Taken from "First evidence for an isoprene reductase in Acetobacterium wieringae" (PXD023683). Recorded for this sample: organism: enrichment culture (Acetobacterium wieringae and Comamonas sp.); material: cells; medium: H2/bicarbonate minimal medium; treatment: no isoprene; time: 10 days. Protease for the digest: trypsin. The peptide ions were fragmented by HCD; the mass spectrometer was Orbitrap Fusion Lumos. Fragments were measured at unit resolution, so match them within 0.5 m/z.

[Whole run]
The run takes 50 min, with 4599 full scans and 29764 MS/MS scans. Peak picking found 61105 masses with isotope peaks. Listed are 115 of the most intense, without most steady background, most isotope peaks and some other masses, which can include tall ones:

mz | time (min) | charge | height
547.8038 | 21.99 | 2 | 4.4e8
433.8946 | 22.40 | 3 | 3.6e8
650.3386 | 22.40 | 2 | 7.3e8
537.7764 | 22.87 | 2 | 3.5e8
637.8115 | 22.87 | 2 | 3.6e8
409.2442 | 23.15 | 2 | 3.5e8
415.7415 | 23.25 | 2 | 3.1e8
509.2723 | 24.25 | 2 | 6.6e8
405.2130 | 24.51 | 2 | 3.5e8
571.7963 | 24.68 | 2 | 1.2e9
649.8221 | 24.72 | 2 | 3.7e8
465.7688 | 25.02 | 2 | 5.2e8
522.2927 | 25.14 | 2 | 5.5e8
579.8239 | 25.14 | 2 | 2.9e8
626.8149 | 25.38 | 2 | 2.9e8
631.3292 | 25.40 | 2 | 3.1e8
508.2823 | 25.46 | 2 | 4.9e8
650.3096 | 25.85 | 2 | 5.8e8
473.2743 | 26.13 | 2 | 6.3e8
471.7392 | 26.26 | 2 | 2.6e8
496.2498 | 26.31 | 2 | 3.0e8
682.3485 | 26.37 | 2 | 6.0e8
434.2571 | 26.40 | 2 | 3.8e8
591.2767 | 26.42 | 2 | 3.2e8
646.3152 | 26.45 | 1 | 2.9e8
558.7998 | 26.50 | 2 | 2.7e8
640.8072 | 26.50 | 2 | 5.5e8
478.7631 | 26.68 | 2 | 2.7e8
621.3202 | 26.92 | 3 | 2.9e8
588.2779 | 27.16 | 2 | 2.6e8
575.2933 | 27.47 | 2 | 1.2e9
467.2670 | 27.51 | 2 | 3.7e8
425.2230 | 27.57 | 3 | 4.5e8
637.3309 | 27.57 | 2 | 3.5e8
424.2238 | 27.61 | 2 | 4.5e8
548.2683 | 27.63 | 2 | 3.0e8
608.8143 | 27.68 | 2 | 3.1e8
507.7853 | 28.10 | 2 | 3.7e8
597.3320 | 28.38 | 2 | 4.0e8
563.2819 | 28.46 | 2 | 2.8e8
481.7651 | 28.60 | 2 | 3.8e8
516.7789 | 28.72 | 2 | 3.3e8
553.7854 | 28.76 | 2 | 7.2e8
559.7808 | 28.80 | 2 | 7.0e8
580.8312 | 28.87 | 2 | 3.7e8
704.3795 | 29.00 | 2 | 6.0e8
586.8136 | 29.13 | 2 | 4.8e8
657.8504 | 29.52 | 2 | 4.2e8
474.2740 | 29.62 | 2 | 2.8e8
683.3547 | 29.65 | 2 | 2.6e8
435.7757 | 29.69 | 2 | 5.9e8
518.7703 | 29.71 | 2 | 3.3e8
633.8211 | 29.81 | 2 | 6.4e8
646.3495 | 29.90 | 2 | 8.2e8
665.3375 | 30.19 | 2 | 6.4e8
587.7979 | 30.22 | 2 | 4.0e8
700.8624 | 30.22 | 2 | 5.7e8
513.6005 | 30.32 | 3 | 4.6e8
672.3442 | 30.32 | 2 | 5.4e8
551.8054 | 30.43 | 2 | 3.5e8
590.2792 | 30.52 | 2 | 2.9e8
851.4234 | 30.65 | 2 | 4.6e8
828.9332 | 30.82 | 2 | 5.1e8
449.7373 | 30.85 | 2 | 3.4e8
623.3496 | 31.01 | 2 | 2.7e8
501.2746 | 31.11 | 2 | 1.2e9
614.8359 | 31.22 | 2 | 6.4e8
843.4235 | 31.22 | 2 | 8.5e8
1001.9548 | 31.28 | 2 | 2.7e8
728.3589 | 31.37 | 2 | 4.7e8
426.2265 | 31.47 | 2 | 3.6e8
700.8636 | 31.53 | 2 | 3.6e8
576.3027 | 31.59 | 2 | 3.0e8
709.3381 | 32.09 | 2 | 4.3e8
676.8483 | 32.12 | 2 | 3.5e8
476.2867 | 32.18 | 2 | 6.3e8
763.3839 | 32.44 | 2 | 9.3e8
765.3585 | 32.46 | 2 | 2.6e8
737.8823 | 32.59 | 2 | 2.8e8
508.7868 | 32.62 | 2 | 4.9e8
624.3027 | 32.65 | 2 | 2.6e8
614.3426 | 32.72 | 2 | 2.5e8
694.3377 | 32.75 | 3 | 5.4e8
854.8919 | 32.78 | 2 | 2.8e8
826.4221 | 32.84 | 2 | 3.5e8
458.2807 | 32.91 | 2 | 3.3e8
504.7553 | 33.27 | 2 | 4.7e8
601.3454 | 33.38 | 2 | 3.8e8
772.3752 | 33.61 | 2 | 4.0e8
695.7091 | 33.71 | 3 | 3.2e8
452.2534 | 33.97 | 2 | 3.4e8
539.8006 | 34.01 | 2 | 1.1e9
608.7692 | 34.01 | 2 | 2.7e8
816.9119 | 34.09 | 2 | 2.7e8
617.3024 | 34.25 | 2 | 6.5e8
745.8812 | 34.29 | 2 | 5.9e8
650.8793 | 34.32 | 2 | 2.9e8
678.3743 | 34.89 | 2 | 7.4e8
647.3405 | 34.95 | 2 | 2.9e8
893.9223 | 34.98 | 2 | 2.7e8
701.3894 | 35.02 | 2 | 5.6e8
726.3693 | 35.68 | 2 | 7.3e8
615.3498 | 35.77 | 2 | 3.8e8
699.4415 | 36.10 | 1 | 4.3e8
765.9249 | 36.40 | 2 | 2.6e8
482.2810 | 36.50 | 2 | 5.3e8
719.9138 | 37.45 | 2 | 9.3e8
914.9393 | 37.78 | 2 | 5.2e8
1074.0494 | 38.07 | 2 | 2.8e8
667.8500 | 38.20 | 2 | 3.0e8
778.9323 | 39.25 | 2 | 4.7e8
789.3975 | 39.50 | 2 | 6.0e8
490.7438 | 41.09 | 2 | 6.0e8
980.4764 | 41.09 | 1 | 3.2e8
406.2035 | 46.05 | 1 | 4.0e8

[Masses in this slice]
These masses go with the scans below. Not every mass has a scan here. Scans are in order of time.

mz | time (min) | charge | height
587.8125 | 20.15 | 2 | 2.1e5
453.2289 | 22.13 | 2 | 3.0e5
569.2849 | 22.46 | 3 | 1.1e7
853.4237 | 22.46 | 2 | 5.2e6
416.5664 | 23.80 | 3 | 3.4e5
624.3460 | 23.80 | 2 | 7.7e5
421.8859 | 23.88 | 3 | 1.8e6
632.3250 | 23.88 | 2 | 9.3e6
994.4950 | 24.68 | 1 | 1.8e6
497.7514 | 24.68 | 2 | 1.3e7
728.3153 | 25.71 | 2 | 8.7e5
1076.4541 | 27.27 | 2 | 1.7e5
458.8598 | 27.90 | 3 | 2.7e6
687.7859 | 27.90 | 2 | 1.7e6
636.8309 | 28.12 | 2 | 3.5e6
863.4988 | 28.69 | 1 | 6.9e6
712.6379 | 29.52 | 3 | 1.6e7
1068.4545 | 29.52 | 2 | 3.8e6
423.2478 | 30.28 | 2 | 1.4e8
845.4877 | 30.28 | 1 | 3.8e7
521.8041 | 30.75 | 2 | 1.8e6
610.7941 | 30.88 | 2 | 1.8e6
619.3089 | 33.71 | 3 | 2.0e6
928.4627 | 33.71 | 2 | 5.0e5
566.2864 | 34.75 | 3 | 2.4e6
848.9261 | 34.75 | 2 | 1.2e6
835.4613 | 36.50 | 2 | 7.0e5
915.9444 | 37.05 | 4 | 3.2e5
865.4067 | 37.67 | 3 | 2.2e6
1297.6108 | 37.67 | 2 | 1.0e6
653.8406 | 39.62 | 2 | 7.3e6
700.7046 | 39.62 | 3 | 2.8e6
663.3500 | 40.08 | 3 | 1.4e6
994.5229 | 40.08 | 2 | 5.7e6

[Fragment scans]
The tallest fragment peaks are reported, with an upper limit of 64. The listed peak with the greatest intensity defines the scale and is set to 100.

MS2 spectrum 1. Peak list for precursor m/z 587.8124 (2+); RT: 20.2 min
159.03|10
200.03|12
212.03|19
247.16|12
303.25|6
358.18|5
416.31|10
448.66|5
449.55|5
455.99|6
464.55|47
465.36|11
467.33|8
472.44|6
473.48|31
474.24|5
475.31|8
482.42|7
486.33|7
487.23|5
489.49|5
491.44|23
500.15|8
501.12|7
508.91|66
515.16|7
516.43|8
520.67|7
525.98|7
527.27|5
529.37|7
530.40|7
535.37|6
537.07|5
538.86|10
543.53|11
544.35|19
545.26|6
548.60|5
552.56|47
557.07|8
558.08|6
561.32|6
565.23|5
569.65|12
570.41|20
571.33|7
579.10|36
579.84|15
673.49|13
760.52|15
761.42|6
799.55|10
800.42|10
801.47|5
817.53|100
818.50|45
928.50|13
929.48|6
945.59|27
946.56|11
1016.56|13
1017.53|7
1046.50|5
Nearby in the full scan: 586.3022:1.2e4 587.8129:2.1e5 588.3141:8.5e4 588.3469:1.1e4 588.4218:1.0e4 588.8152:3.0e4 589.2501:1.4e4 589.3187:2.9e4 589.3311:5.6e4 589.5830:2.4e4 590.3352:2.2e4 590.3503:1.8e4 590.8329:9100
Fragment assignments:
y(7)	817.53
y(9)^2+	508.91
y(8)-H2O^2+	464.55
y(10)^2+	552.56
y(7) M+1	818.50
prec-H2O^2+	579.10
y(8)^2+	473.48
y(8)	945.59
y(4)	544.35
b(3)-H2O	212.03
y(6)	760.52
y(9)	1016.56
y(5)	673.49
y(8)-NH3	928.50
y(8) M+1	946.56
y(10)-H2O^2+	543.53
y(7)-H2O	799.55
b(2)	159.03
y(3)	416.31
y(9) M+1	1017.53
y(6) M+1	761.42
y(8)-NH3 M+1	929.48
y(4) M+1	545.26
y(2)	303.25
b(4)	358.18
Possible identities:
1) ASAQGSEQLRK - likely, 70%
2) ASAQGSEQIRK - unlikely, 30%

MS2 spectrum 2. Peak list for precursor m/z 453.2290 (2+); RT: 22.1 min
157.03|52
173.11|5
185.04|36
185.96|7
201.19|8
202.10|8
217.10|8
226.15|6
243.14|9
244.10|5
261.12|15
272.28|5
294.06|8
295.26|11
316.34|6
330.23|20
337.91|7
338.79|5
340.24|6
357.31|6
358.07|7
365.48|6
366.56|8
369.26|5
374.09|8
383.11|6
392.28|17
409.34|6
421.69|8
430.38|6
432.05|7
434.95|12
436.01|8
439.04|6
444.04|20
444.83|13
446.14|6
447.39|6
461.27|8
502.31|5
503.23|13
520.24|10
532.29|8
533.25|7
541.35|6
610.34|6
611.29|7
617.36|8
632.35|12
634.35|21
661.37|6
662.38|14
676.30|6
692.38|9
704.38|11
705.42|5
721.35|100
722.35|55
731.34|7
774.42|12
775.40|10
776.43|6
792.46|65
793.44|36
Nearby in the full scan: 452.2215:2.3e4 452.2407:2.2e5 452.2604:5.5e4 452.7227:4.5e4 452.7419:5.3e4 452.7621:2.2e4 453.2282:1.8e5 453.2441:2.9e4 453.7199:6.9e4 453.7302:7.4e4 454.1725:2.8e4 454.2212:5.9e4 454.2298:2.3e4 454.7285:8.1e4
Fragment assignments: no ion series assigned
Possible identities: no reliable match

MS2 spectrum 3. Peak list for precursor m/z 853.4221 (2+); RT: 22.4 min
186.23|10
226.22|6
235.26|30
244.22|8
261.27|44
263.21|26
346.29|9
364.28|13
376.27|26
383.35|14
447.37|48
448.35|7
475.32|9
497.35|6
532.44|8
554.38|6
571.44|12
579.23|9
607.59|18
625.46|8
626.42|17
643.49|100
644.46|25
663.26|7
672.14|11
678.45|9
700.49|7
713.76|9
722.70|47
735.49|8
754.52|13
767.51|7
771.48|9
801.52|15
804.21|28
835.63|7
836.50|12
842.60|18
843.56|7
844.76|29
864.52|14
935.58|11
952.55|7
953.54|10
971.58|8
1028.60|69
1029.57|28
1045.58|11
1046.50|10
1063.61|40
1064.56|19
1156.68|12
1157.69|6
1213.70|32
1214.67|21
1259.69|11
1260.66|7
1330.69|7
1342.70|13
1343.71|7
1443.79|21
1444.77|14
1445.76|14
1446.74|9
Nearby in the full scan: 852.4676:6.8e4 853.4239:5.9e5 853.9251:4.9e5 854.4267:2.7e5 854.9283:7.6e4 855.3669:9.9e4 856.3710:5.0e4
Fragment assignments:
y(6)	643.49
y(10)	1028.60
y(4)	447.37
y(14)^2+	722.70
y(2)	261.27
b(10)	1063.61
y(12)	1213.70
a(2)	235.26
prec-H2O^2+	844.76
y(15)^2+	804.21
y(10) M+1	1029.57
y(3)	376.27
b(2)	263.21
y(6) M+1	644.46
y(14)	1443.79
y(12) M+1	1214.67
b(10) M+1	1064.56
y(8)	842.60
y(12)^2+	607.59
y(6)-NH3	626.42
b(14)	1445.76
y(14) M+1	1444.77
b(8)	864.52
b(3)	364.28
y(13)	1342.70
y(7)-NH3	754.52
y(11)	1156.68
a(8)	836.50
b(12)	1259.69
b(9)	935.58
b(10)-H2O	1045.58
y(13)^2+	672.14
y(9)-H2O	953.54
b(14) M+1	1446.74
b(6)	678.45
b(4)-H2O	475.32
b(3)-H2O	346.29
y(7)	771.48
y(6)-H2O	625.46
y(9)	971.58
b(10)^2+ or b(5)-H2O	532.44
b(7)	735.49
y(2)-NH3	244.22
y(13) M+1	1343.71
y(4) M+1	448.35
b(12) M+1	1260.66
y(8) M+1	843.56
b(13)	1330.69
y(11) M+1	1157.69
Possible identities:
1) VYTEGKGEAQPVADNK - confident, 99%

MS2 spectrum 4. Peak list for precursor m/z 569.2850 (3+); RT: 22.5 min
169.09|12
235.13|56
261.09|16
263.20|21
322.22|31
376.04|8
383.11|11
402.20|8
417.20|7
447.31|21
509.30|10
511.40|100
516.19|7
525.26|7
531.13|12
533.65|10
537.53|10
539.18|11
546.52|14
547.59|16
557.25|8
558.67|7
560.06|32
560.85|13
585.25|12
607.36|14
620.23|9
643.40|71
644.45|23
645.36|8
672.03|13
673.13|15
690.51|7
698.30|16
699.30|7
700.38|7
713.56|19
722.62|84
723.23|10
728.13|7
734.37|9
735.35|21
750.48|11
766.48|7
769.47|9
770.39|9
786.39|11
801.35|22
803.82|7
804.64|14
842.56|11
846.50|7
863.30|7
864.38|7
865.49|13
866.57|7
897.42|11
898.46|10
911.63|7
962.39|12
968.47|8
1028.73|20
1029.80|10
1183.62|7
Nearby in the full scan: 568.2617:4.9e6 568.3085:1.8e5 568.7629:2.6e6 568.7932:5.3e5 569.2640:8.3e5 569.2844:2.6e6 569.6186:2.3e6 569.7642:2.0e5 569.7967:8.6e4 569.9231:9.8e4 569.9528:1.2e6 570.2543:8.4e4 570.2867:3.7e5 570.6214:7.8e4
The same neutral mass as scan 3, in a different charge state and at about the same time. Recurring here: scan 3's y(4), y(6), y(8), y(10), y(12)^2+, y(13)^2+, y(14)^2+ and y(15)^2+.
Fragment assignments:
y(14)^2+	722.62
y(6)	643.40
a(2)	235.13
y(6)^2+	322.22
y(6) M+1	644.45
b(2)	263.20
b(7)	735.35
y(4)	447.31
y(10)	1028.73
y(14)-H2O^2+	713.56
y(2)	261.09
y(12)^2+	607.36
y(5)	546.52
y(13)^2+	672.03
y(8)	842.56
b(14)^2+	723.23
y(10) M+1	1029.80
b(8)-H2O	846.50
y(15)^2+	803.82
Possible identities:
1) VYTEGKGEAQPVADNK - confident, 99%

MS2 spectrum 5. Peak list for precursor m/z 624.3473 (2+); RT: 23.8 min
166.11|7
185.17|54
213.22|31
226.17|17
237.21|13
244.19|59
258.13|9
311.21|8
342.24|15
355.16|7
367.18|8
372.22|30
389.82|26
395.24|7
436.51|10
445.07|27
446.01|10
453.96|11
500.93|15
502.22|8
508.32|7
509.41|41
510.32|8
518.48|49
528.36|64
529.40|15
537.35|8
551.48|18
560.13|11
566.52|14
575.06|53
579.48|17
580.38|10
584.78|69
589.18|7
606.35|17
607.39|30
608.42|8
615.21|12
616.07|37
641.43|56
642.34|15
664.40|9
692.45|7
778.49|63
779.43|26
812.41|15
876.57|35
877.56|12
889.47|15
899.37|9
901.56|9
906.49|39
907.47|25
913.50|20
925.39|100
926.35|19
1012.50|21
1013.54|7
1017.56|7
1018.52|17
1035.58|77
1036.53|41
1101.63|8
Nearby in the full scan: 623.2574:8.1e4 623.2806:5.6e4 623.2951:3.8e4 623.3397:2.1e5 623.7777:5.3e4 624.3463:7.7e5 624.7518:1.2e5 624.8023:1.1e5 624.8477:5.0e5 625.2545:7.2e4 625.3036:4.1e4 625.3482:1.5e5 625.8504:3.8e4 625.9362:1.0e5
Fragment assignments:
y(8)	1035.58
y(4)	528.36
y(6)	778.49
y(5)	641.43
a(2)	185.17
y(9)^2+	575.06
y(8)^2+	518.48
y(8) M+1	1036.53
y(7)	906.49
b(7)	876.57
b(2)	213.22
b(5)	607.39
y(3)	372.22
y(6) M+1	779.43
y(6)^2+	389.82
y(7) M+1	907.47
b(9)^2+	551.48
y(8)-NH3	1018.52
y(5) M+1	642.34
b(3)	342.24
y(7)-NH3	889.47
y(4) M+1	529.40
b(7) M+1	877.56
prec-H2O^2+	615.21
y(7)^2+	453.96
y(2)-NH3	258.13
b(9)	1101.63
b(5) M+1	608.42
a(6)	692.45
y(3)-NH3	355.16
y(8)-H2O	1017.56
Possible identities:
1) VIEQHLRPQQ - confident, 99%

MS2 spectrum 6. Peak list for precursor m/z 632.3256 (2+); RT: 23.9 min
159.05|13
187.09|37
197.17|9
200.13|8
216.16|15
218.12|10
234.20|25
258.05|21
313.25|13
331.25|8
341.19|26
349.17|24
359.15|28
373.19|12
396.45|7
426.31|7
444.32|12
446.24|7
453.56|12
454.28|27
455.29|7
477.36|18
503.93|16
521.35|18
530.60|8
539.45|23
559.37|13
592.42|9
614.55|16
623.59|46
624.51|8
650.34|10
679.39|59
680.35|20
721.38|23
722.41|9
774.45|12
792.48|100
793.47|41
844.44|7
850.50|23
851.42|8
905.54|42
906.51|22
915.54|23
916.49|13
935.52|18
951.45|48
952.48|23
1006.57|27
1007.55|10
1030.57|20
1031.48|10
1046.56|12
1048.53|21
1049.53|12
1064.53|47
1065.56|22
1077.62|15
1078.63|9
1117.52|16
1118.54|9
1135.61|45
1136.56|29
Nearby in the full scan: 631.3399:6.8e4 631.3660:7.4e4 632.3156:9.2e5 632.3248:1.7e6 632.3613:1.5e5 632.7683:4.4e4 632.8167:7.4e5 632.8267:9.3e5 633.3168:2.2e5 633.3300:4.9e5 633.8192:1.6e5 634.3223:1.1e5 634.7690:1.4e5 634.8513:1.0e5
Fragment assignments:
y(7)	792.48
y(6)	679.39
prec-H2O^2+	623.59
y(8)	905.54
y(7) M+1	793.47
b(2)	187.09
b(4)	359.15
y(9)	1006.57
b(5)-H2O	454.28
b(4)-H2O	341.19
y(2)	234.20
y(3)	349.17
y(10)^2+	539.45
b(9)	915.54
y(8) M+1	906.51
b(3)	258.05
y(6) M+1	680.35
b(10)	1030.57
y(4)	477.36
b(11)	1117.52
y(9)^2+	503.93
y(2)-H2O	216.16
y(10)	1077.62
b(9) M+1	916.49
a(2)	159.05
y(8)^2+	453.56
y(7)-H2O	774.45
a(5)	444.32
b(10) M+1	1031.48
y(9) M+1	1007.55
b(11) M+1	1118.54
y(5)	592.42
y(10) M+1	1078.63
Possible identities:
1) GEATIISDKDSK - confident, 99%

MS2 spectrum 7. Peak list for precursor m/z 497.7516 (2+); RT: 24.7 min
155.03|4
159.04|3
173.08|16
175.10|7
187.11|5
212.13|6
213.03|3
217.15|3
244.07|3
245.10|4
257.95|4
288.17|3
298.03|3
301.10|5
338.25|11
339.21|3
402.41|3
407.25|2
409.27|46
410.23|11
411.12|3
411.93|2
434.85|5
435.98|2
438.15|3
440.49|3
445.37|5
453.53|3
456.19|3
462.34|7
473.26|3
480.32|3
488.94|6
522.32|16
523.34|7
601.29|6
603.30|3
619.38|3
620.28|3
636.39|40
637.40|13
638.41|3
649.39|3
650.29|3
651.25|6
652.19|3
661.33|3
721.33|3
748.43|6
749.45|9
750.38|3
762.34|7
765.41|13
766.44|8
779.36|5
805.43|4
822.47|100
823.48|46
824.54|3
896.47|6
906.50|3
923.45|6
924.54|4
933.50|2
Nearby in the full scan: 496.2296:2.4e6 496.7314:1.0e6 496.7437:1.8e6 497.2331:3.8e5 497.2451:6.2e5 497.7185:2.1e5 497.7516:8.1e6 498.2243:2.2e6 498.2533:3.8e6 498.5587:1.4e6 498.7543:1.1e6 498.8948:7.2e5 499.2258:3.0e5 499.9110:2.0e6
Fragment assignments:
y(7)	822.47
y(7) M+1	823.48
y(3)	409.27
y(5)	636.39
b(2)	173.08
y(4)	522.32
y(6)	765.41
y(5) M+1	637.40
y(3) M+1	410.23
y(2)	338.25
y(6) M+1	766.44
y(1)	175.10
y(4) M+1	523.34
b(3)-H2O	212.13
y(6)-NH3	748.43
y(8)	923.45
y(7)-NH3	805.43
b(2)-H2O	155.03
y(8) M+1	924.54
y(5)-NH3	619.38
y(8)-NH3	906.50
b(5)-NH3	456.19
b(5)	473.26
Possible identities:
1) ATGENIAYR - confident, 99%

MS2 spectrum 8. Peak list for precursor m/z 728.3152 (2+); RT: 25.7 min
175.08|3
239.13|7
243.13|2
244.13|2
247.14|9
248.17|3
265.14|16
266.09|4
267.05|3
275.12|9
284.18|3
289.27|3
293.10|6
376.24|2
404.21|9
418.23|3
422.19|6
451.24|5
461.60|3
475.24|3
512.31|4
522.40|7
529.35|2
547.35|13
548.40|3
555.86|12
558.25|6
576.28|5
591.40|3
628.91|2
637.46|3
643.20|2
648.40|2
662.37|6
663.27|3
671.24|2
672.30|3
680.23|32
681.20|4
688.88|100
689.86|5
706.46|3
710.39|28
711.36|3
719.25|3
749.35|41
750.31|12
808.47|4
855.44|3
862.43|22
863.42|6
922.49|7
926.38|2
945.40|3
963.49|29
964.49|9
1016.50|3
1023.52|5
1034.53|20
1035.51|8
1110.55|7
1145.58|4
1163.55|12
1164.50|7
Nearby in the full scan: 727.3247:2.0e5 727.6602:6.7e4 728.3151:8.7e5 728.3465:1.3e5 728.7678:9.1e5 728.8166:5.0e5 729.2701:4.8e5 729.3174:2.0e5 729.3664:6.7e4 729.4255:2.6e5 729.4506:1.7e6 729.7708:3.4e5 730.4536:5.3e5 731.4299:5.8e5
Fragment assignments:
y(6)	749.35
y(8)	963.49
y(7)	862.43
y(9)	1034.53
a(2)	265.14
y(4)	547.35
y(6) M+1	750.31
y(10)	1163.55
b(3)-H2O	404.21
b(2)-H2O	275.12
y(8) M+1	964.49
y(9) M+1	1035.51
y(10) M+1	1164.50
y(5)	662.37
b(2)	293.10
y(7) M+1	863.42
b(3)	422.19
b(5)-H2O	576.28
y(10)-H2O	1145.58
y(5) M+1	663.27
y(9)-H2O	1016.50
y(2)	289.27
y(3)	418.23
b(4)-H2O	475.24
y(8)-H2O	945.40
y(1)	175.08
y(4) M+1	548.40
y(4)-H2O	529.35
Possible identities:
1) EYEATISDEENR - confident, 99%

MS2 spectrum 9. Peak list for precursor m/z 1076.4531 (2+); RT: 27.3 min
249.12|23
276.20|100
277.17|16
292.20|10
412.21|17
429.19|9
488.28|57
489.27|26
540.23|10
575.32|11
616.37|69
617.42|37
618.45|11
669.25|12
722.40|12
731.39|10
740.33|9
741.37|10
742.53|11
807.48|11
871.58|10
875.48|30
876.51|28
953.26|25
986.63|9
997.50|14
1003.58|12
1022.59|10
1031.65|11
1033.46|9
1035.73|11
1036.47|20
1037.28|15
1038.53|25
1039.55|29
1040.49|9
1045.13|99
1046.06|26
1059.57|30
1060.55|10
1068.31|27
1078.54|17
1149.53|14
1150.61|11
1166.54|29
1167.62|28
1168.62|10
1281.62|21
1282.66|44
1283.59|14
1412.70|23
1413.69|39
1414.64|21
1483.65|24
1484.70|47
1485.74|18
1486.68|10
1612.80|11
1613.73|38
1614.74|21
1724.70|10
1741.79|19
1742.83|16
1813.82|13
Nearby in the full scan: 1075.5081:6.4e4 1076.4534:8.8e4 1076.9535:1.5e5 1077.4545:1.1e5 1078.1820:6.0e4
Fragment assignments:
y(2)	276.20
y(5)	616.37
y(4)	488.28
y(8)	875.48
y(10)	1166.54
y(4) M+1	489.27
y(9)	1038.53
y(13)	1483.65
y(12)	1412.70
b(2)	249.12
y(11)	1281.62
b(3)	412.21
y(10)-NH3	1149.53
b(6)-H2O	722.40
b(5)	669.25
y(14)	1612.80
y(10)-NH3 M+1	1150.61
y(13)^2+	742.53
y(6)	731.39
b(4)	540.23
b(6)	740.33
Possible identities:
1) M[Oxidation]TYQEAMDQYGSDKPDTR - confident, 99%

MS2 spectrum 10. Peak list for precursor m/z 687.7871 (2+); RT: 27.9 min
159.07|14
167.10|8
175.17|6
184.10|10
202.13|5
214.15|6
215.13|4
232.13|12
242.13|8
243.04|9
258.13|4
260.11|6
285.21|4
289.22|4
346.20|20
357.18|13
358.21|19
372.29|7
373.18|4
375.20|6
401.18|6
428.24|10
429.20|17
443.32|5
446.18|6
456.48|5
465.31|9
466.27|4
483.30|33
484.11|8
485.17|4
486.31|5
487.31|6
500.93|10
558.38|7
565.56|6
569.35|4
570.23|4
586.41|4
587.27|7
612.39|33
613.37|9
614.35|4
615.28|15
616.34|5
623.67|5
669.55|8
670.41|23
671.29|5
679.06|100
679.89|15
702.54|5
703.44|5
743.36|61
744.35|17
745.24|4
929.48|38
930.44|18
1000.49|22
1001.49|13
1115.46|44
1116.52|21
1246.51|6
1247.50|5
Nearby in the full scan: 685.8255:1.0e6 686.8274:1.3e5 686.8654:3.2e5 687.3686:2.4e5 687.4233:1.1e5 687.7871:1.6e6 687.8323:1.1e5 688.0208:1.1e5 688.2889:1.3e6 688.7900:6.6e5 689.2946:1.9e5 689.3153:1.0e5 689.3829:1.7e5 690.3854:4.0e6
Fragment assignments:
prec-H2O^2+	679.06
y(7)	743.36
y(10)	1115.46
y(8)	929.48
y(5)	483.30
y(6)	612.39
y(9)	1000.49
y(10) M+1	1116.52
y(4)	346.20
b(3)-NH3	358.21
y(8) M+1	930.44
b(4)-NH3	429.20
y(7) M+1	744.35
b(5)-NH3	615.28
imm(W)	159.07
y(9) M+1	1001.49
b(3)-H2O	357.18
y(2) or a(2)	232.13
y(9)^2+	500.93
b(4)-H2O	428.24
b(2)-NH3	243.04
y(6) M+1	613.37
y(5)-H2O or y(8)^2+	465.31
b(2)-H2O	242.13
y(5) M+1	484.11
y(10)^2+	558.38
y(7)^2+	372.29
y(2)-H2O	214.15
y(11)	1246.51
b(3)	375.20
y(1)	175.17
b(4)	446.18
b(2)	260.11
b(5)-NH3 M+1	616.34
y(11) M+1	1247.50
y(3)	289.22
Possible identities:
1) QMDAWMEHGGGR - confident, 99%

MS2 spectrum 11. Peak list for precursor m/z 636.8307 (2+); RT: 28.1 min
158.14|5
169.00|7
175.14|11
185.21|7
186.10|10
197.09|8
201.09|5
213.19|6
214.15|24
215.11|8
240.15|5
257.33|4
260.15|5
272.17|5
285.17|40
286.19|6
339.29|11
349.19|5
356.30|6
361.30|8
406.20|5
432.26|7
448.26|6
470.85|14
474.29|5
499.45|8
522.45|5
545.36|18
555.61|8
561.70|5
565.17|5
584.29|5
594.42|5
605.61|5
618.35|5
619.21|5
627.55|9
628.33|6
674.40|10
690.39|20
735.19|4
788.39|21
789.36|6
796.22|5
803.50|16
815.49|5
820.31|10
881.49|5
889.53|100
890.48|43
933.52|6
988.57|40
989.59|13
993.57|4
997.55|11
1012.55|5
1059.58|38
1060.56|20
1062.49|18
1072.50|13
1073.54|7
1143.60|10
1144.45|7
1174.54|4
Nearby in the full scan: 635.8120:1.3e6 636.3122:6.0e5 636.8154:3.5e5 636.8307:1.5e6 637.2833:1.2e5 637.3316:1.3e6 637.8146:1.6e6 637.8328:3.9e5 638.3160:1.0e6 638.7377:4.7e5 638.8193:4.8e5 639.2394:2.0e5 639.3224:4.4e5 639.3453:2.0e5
Fragment assignments:
y(8)	889.53
y(8) M+1	890.48
b(3)	285.17
y(9)	988.57
y(10)	1059.58
b(2)	214.15
y(7)	788.39
y(10) M+1	1060.56
y(5)	545.36
y(9) M+1	989.59
y(1)	175.14
a(2)	186.10
y(6)	674.40
b(2)-NH3	197.09
y(3)	361.30
y(4)	432.26
a(4)	356.30
y(7) M+1	789.36
y(1)-NH3	158.14
a(3)	257.33
Possible identities:
1) VNAVTNELAGER - confident, 99%

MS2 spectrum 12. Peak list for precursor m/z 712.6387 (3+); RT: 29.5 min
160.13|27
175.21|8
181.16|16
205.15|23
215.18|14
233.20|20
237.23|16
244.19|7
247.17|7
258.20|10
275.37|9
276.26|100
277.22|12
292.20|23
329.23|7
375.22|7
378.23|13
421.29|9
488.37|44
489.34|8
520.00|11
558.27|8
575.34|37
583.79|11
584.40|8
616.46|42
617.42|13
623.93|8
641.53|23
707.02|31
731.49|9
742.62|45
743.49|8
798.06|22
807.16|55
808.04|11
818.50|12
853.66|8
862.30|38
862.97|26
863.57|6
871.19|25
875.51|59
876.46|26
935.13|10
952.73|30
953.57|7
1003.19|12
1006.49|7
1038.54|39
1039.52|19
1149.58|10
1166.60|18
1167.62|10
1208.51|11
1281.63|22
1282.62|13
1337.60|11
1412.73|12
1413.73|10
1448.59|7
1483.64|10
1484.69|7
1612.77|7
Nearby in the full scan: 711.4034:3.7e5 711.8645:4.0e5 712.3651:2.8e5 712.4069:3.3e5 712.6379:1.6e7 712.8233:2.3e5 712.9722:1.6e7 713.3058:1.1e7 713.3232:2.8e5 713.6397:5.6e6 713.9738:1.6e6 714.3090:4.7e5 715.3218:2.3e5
Against scan 9, the neutral mass is about 16.00 Da lighter. Shared peaks include that scan's y(8), y(9), y(10), y(11), y(12), y(13), y(13)^2+ and y(14). Shifted by that mass: that scan's b(2) to 233.20.
Fragment assignments:
y(2)	276.26
y(8)	875.51
y(14)^2+	807.16
y(13)^2+	742.62
y(4)	488.37
y(5)	616.46
y(9)	1038.54
y(16)^2+	952.73
y(8) M+1	876.46
y(15)^2+	871.19
y(11)^2+	641.53
a(2)	205.15
y(14)-H2O^2+	798.06
y(11)	1281.63
b(2)	233.20
y(9) M+1	1039.52
y(10)	1166.60
b(2)-H2O	215.18
y(11) M+1	1282.62
y(5) M+1	617.42
b(3)-H2O	378.23
y(17)^2+	1003.19
y(12)	1412.73
y(7)	818.50
y(9)^2+	520.00
y(10)^2+	583.79
y(2)-H2O	258.20
y(10)-NH3	1149.58
y(13)	1483.64
y(10) M+1	1167.62
y(12) M+1	1413.73
y(6)	731.49
y(4) M+1	489.34
y(1)	175.21
y(14)	1612.77
y(13) M+1	1484.69
Possible identities:
1) MTYQEAMDQYGSDKPDTR - confident, 99%

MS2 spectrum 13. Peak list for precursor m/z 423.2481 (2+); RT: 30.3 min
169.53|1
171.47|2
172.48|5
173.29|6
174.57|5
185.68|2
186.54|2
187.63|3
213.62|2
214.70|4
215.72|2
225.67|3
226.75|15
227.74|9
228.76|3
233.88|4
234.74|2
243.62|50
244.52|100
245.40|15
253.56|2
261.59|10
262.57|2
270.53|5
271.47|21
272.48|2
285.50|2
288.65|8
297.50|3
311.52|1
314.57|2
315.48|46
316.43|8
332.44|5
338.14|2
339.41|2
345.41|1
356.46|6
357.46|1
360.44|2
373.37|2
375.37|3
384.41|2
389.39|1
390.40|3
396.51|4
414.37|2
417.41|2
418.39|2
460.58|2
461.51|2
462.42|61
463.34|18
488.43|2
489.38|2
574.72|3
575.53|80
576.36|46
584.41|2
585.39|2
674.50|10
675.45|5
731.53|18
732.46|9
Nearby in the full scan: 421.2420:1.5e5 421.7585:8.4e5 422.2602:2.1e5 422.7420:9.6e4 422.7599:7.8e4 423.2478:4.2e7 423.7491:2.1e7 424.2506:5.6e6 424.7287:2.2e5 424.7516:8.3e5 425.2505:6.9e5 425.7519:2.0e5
Fragment assignments:
y(2)	244.52
y(5)	575.53
y(4)	462.42
y(3)	315.48
b(4)	271.47
y(7)	731.53
y(4) M+1	463.34
y(6)	674.50
y(7) M+1	732.46
y(5)^2+	288.65
y(6) M+1	675.45
Possible identities:
1) GGGVIFAPK - confident, 99%

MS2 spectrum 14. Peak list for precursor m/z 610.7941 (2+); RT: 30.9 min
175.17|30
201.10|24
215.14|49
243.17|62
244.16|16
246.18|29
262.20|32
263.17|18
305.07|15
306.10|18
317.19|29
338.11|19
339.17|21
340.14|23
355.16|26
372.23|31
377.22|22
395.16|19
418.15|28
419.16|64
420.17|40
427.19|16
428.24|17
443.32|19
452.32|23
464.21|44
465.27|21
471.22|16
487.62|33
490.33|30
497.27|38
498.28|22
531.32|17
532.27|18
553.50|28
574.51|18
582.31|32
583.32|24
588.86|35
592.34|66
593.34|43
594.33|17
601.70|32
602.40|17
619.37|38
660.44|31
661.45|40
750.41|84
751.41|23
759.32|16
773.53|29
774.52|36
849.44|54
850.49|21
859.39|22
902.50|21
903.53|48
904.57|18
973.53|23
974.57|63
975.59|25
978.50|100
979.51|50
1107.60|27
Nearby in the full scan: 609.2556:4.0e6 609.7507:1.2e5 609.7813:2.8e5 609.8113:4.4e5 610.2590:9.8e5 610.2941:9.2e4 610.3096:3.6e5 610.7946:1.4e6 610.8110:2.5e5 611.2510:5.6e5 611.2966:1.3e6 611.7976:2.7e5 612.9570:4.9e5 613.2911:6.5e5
Fragment assignments:
y(8)	978.50
y(6)	750.41
b(2)	243.17
y(7)	849.44
y(8) M+1	979.51
a(2)	215.14
y(5)	619.37
prec-H2O^2+	601.70
b(3)	372.23
y(4)	490.33
y(1)	175.17
y(9)	1107.60
y(6) M+1	751.41
y(3)	377.22
y(7) M+1	850.49
a(4)	443.32
b(4)	471.22
Possible identities:
1) LEEVMEISDR - confident, 99%

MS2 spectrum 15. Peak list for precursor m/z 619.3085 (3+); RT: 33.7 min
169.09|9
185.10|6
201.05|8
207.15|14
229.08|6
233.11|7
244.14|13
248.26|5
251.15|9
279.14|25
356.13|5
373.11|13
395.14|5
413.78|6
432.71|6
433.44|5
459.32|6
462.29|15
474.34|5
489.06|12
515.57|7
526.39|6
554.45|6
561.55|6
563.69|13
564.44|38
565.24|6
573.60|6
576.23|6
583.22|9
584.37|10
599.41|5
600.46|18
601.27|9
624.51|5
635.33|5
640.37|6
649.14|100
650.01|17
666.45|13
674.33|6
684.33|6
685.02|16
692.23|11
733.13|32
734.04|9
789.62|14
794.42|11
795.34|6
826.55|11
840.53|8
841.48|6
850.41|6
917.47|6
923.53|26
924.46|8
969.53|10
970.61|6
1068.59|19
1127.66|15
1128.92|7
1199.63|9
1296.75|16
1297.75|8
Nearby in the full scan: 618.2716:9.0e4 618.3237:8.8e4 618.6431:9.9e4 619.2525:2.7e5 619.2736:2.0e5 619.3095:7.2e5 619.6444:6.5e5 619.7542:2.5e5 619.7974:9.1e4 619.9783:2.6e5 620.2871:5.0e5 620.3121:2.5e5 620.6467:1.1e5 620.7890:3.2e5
Fragment assignments:
y(11)^2+	649.14
y(13)^2+	733.13
b(2)	279.14
y(9)	1068.59
y(10)^2+	600.46
y(11)	1296.75
y(14)^2+	789.62
y(13)^3+	489.06
y(8)	969.53
a(2)	251.15
y(10)	1199.63
y(7)	840.53
y(11) M+1	1297.75
y(8) M+1	970.61
y(12)^2+	684.33
y(5)	624.51
y(2)	248.26
Possible identities:
1) YDLPAPMVETDKTFTK - confident, 99%

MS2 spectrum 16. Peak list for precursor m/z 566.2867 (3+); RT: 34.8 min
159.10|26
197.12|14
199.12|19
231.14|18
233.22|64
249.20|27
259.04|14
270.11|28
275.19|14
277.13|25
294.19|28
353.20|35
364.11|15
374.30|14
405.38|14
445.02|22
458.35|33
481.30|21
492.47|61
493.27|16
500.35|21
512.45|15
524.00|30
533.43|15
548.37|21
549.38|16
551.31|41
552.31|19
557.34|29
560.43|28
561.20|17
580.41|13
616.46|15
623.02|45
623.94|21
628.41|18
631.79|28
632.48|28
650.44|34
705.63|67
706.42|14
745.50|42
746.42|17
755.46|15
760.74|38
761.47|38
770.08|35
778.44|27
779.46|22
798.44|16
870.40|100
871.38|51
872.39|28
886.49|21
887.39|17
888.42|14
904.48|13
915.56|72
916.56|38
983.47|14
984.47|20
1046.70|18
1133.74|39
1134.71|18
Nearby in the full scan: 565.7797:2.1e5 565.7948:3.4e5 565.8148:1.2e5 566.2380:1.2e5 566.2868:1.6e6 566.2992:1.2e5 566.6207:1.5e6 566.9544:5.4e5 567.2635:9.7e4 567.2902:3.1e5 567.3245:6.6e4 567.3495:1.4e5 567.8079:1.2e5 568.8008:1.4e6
Fragment assignments:
y(8)	915.56
y(12)^2+	705.63
y(6)	745.50
y(10)	1133.74
y(8) M+1	916.56
y(13)^2+	770.08
y(8)^2+	458.35
y(9)^2+	524.00
y(11)^2+	631.79
b(3)-H2O	270.11
prec-H2O^3+	560.43
b(2)	159.10
y(9)	1046.70
y(10) M+1	1134.71
y(6) M+1	746.42
y(5)	616.46
y(3)	374.30
y(2)	275.19
Possible identities:
1) GTEFESMGLEEIVKK - confident, 99%

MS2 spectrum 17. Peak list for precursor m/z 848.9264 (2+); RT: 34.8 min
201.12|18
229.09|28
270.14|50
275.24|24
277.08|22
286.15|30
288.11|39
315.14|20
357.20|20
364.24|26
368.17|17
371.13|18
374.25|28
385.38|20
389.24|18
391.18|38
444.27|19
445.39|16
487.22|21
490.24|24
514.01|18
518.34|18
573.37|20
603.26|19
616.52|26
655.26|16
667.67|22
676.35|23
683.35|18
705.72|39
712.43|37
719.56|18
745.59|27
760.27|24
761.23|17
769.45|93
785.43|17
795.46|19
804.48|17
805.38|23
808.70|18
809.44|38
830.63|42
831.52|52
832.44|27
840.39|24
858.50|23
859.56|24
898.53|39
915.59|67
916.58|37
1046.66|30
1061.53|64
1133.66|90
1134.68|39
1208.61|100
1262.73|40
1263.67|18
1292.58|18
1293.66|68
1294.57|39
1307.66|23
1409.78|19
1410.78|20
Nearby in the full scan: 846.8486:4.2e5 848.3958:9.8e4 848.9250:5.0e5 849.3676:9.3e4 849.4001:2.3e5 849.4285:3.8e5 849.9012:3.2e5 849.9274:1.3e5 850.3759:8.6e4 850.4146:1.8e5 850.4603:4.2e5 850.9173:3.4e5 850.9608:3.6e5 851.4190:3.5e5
Same neutral mass as scan 16, at another charge and at about the same time. Recurring here: that scan's y(2), y(3), y(5), y(6), y(8), y(9), y(10) and y(12)^2+.
Fragment assignments:
y(10)	1133.66
y(8)	915.59
b(3)-H2O	270.14
y(11)	1262.73
b(3)	288.11
y(10) M+1	1134.68
y(12)^2+	705.72
y(8) M+1	916.58
y(9)	1046.66
y(3)	374.25
y(6)	745.59
y(5)	616.52
y(2)	275.24
y(7)	858.50
y(3)-NH3	357.20
y(12) M+1	1410.78
y(12)	1409.78
y(11) M+1	1263.67
Possible identities:
1) GTEFESMGLEEIVKK - confident, 99%

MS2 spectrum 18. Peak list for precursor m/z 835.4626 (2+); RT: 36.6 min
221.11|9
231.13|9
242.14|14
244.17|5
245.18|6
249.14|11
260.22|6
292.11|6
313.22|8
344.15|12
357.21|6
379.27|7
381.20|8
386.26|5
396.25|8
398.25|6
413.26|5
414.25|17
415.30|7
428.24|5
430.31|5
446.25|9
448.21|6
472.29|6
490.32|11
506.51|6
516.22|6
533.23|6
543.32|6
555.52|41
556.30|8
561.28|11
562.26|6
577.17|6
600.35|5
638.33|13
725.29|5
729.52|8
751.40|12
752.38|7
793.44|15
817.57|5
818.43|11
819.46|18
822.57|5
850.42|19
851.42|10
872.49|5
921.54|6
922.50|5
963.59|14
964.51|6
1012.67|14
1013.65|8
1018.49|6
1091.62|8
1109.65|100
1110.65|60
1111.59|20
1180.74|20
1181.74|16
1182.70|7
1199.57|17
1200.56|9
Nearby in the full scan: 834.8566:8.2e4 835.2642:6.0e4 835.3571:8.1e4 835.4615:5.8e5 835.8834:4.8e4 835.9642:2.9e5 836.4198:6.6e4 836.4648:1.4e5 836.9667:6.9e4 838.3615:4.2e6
Fragment assignments:
y(10)	1109.65
y(10) M+1	1110.65
y(10)^2+	555.52
y(11)	1180.74
y(11) M+1	1181.74
y(2)-H2O	242.14
y(9)	1012.67
b(3)-H2O	344.15
b(5)	561.28
b(4)	490.32
b(2)	249.14
b(2)-H2O	231.13
a(2)	221.11
y(6)	729.52
y(10)-H2O	1091.62
y(9) M+1	1013.65
b(5)-H2O	543.32
y(2)	260.22
Possible identities:
1) FTLQAPPADQELVLK - confident, 99%

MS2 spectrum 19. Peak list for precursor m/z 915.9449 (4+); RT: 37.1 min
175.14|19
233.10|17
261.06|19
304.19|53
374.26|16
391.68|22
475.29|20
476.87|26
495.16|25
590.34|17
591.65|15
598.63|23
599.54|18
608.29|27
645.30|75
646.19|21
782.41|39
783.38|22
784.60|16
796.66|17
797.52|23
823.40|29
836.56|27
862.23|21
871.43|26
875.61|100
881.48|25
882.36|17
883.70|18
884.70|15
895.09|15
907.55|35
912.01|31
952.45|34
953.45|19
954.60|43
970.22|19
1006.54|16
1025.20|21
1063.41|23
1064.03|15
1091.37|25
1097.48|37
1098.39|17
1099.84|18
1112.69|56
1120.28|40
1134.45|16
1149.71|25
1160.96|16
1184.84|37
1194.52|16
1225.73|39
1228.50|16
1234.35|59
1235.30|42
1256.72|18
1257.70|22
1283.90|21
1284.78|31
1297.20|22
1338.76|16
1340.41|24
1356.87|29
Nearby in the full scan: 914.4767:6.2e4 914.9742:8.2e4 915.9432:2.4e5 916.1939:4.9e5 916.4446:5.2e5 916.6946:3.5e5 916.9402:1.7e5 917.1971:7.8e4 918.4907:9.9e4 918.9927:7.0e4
Fragment assignments:
y(5)	645.30
y(23)^2+	1234.35
y(2)	304.19
b(32)^3+	1120.28
y(6)	782.41
y(22)^2+	1184.84
y(8)	952.45
y(23)^3+	823.40
y(8)^2+	476.87
y(7)	881.48
b(20)^2+	1091.37
y(25)^2+	1340.41
y(6) M+1	783.38
y(6)^2+	391.68
y(24)^2+	1283.90
y(5) M+1	646.19
b(16)^2+	862.23
b(4)	475.29
y(18)^2+	970.22
y(1)	175.14
b(2)	261.06
y(8) M+1	953.45
a(2)	233.10
b(5)	590.34
y(7) M+1	882.36
y(32)^3+	1134.45
b(3)	374.26
b(11)	1194.52
Possible identities:
1) YPLTDGDGYLVVATTRPETMLGDSGVAVHPEDER - confident, 99%

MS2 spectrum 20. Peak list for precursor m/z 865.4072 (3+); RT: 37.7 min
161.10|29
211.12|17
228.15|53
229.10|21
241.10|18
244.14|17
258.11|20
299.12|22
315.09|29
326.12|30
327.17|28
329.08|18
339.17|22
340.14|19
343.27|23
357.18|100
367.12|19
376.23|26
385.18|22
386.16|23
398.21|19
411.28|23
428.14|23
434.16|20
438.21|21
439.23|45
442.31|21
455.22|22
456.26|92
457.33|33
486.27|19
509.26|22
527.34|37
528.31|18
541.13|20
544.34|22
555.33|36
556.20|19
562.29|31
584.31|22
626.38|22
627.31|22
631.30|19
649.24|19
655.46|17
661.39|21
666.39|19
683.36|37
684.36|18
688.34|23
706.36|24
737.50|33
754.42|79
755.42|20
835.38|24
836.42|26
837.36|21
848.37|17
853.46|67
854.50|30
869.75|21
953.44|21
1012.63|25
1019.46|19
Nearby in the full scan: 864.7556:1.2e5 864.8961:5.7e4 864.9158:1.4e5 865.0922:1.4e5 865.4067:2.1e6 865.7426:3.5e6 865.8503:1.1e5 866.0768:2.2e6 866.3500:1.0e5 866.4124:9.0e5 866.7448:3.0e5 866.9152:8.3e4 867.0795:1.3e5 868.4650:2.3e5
Fragment assignments:
b(3)	357.18
b(4)	456.26
b(7)	754.42
b(8) or b(16)^2+	853.46
b(2)	228.15
b(4)-NH3	439.23
a(5)	527.34
b(6)	683.36
b(5)	555.33
b(4) M+1	457.33
y(6)	562.29
y(2)	161.10
b(8)-NH3	836.42
b(14)-H2O^2+	706.36
b(3)-H2O	339.17
y(7)	661.39
b(4)-H2O	438.21
y(5)	434.16
b(7) M+1	755.42
b(6)-NH3	666.39
y(10)-NH3	1019.46
b(6) M+1	684.36
b(2)-NH3	211.12
Possible identities:
1) LNEVVQAVSSEGTDEFVEVQEGSAA - probable, 90%

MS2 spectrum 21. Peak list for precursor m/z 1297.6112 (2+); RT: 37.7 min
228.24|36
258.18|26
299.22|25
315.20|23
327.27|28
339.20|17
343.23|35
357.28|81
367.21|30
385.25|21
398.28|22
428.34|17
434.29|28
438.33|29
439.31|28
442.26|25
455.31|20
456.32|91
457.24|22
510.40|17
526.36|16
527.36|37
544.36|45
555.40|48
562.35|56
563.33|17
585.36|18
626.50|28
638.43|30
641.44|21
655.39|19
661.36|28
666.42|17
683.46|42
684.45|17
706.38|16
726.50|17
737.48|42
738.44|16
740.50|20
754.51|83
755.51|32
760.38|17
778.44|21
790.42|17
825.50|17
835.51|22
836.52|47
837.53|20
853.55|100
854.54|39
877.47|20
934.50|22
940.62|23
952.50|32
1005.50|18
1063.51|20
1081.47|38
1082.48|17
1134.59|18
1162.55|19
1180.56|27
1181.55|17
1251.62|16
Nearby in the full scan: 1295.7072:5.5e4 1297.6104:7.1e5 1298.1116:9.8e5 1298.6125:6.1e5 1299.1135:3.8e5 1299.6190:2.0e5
Same neutral mass as scan 20, in a different charge state and at about the same time. Shared peaks include that scan's b(3), b(4), b(5), b(6), b(7), y(5), y(6) and y(7).
Fragment assignments:
b(8)	853.55
b(4)	456.32
b(7)	754.51
b(3)	357.28
y(6)	562.35
b(5)	555.40
b(8)-NH3	836.52
y(6)-H2O	544.36
b(7)-NH3	737.48
b(6)	683.46
b(8) M+1	854.54
a(5)	527.36
b(2)	228.24
b(7) M+1	755.51
b(4)-H2O	438.33
y(5)	434.29
y(7)	661.36
b(9)	940.62
b(8)-H2O	835.51
b(4) M+1	457.24
b(8)-NH3 M+1	837.53
a(6)	655.39
a(4)	428.34
b(6) M+1	684.45
b(3)-H2O	339.20
y(8)	790.42
b(6)-NH3	666.42
a(8)	825.50
y(6) M+1	563.33
a(7)	726.50
b(7)-NH3 M+1	738.44
Possible identities:
1) LNEVVQAVSSEGTDEFVEVQEGSAA - confident, 99%

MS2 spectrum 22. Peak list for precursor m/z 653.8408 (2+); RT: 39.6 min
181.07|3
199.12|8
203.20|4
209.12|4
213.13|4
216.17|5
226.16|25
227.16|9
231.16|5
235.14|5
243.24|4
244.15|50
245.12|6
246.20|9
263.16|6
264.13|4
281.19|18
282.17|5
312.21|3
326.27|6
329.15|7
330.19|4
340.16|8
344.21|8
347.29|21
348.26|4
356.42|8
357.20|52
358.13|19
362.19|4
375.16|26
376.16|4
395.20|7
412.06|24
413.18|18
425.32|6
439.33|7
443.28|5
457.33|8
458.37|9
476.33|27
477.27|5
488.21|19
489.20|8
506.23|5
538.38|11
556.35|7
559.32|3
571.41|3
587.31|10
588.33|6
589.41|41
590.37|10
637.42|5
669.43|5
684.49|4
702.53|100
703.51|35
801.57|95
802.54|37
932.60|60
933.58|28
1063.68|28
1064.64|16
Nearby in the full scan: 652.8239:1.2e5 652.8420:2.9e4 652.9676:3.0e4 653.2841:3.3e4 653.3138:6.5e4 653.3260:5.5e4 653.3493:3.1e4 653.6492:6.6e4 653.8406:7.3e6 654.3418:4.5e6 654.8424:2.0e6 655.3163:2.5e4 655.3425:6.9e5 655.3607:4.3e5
Fragment assignments:
y(6)	702.53
y(7)	801.57
y(8)	932.60
b(3)-H2O	357.20
b(2)	244.15
y(5)	589.41
y(7) M+1	802.54
y(6) M+1	703.51
y(8) M+1	933.58
y(9)	1063.68
y(4)	476.33
b(3)	375.16
b(2)-H2O	226.16
y(3)	347.29
b(4)-H2O	488.21
y(9) M+1	1064.64
y(5) M+1	590.37
b(5)-H2O	587.31
y(2)	246.20
a(2)	216.17
y(4) M+1	477.27
b(4)	506.23
b(3) M+1	376.16
y(6)-H2O	684.49
y(5)-H2O	571.41
Possible identities:
1) ENMMVLLETVK - confident, 99%

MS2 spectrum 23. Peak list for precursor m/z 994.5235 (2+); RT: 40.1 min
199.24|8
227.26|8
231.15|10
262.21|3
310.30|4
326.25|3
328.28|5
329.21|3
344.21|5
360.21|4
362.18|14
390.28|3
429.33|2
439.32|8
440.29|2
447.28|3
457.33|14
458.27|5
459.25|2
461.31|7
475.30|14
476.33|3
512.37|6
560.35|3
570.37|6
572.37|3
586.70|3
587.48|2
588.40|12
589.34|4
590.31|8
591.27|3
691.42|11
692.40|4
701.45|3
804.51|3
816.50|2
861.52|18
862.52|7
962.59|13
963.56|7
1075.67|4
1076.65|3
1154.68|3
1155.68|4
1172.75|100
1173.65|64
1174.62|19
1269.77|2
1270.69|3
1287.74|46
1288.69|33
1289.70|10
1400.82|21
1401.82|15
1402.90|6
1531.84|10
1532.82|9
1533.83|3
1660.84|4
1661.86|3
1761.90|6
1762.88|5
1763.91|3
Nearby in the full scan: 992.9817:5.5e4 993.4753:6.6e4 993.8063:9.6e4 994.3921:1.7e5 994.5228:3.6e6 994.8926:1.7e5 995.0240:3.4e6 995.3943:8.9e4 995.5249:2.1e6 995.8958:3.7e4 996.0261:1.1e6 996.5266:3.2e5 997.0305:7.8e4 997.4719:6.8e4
Fragment assignments:
y(11)	1172.75
y(11) M+1	1173.65
y(12)	1287.74
y(12) M+1	1288.69
y(13)	1400.82
y(8)	861.52
y(13) M+1	1401.82
b(4)	457.33
y(9)	962.59
b(5)	588.40
y(6)	691.42
y(14)	1531.84
y(14) M+1	1532.82
b(4)-H2O	439.32
y(5)	590.31
a(2)	199.24
b(2)	227.26
y(9) M+1	963.56
y(8) M+1	862.52
y(4)	461.31
y(16)	1761.90
b(5)-H2O	570.37
y(16) M+1	1762.88
b(4) M+1	458.27
b(3)	328.28
y(10)	1075.67
b(5) M+1	589.34
y(11)-NH3	1155.68
y(15)	1660.84
y(6) M+1	692.40
b(3)-H2O	310.30
y(15) M+1	1661.86
y(2)	262.21
a(5)	560.35
y(7)	804.51
y(5)-H2O	572.37
y(3)	390.28
y(10) M+1	1076.65
y(11)-H2O	1154.68
y(5) M+1	591.27
y(12)-NH3	1270.69
b(6)	701.45
b(7)	816.50
a(4)	429.33
Possible identities:
1) IITEMIDPLTGITEAQSR - confident, 99%

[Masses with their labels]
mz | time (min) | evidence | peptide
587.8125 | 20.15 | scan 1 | ASAQGSEQLRK (I or L uncertain)
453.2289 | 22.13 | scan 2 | unknown
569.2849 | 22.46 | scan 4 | VYTEGKGEAQPVADNK
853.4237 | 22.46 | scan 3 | VYTEGKGEAQPVADNK
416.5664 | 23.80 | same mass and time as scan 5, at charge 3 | VIEQHLRPQQ
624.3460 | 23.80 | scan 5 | VIEQHLRPQQ
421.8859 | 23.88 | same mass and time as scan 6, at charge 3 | GEATIISDKDSK
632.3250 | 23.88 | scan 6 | GEATIISDKDSK
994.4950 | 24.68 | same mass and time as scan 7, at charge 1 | ATGENIAYR
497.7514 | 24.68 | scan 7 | ATGENIAYR
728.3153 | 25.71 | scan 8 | EYEATISDEENR
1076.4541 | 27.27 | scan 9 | M[Oxidation]TYQEAMDQYGSDKPDTR
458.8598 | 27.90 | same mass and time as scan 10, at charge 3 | QMDAWMEHGGGR
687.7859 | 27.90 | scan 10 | QMDAWMEHGGGR
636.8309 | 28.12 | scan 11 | VNAVTNELAGER
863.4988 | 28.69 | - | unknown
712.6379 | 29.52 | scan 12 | MTYQEAMDQYGSDKPDTR
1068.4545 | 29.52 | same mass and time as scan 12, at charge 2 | MTYQEAMDQYGSDKPDTR
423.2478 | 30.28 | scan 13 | GGGVIFAPK
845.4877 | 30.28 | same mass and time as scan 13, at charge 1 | GGGVIFAPK
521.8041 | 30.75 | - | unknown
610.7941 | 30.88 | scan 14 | LEEVMEISDR
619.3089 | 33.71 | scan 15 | YDLPAPMVETDKTFTK
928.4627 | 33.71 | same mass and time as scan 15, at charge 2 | YDLPAPMVETDKTFTK
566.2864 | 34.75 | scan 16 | GTEFESMGLEEIVKK
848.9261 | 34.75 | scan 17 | GTEFESMGLEEIVKK
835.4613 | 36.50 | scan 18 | FTLQAPPADQELVLK
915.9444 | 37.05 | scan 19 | YPLTDGDGYLVVATTRPETMLGDSGVAVHPEDER
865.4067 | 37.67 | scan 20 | LNEVVQAVSSEGTDEFVEVQEGSAA
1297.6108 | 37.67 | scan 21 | LNEVVQAVSSEGTDEFVEVQEGSAA
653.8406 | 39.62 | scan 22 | ENMMVLLETVK
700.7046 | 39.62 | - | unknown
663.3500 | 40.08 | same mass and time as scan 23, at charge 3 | IITEMIDPLTGITEAQSR
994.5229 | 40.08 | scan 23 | IITEMIDPLTGITEAQSR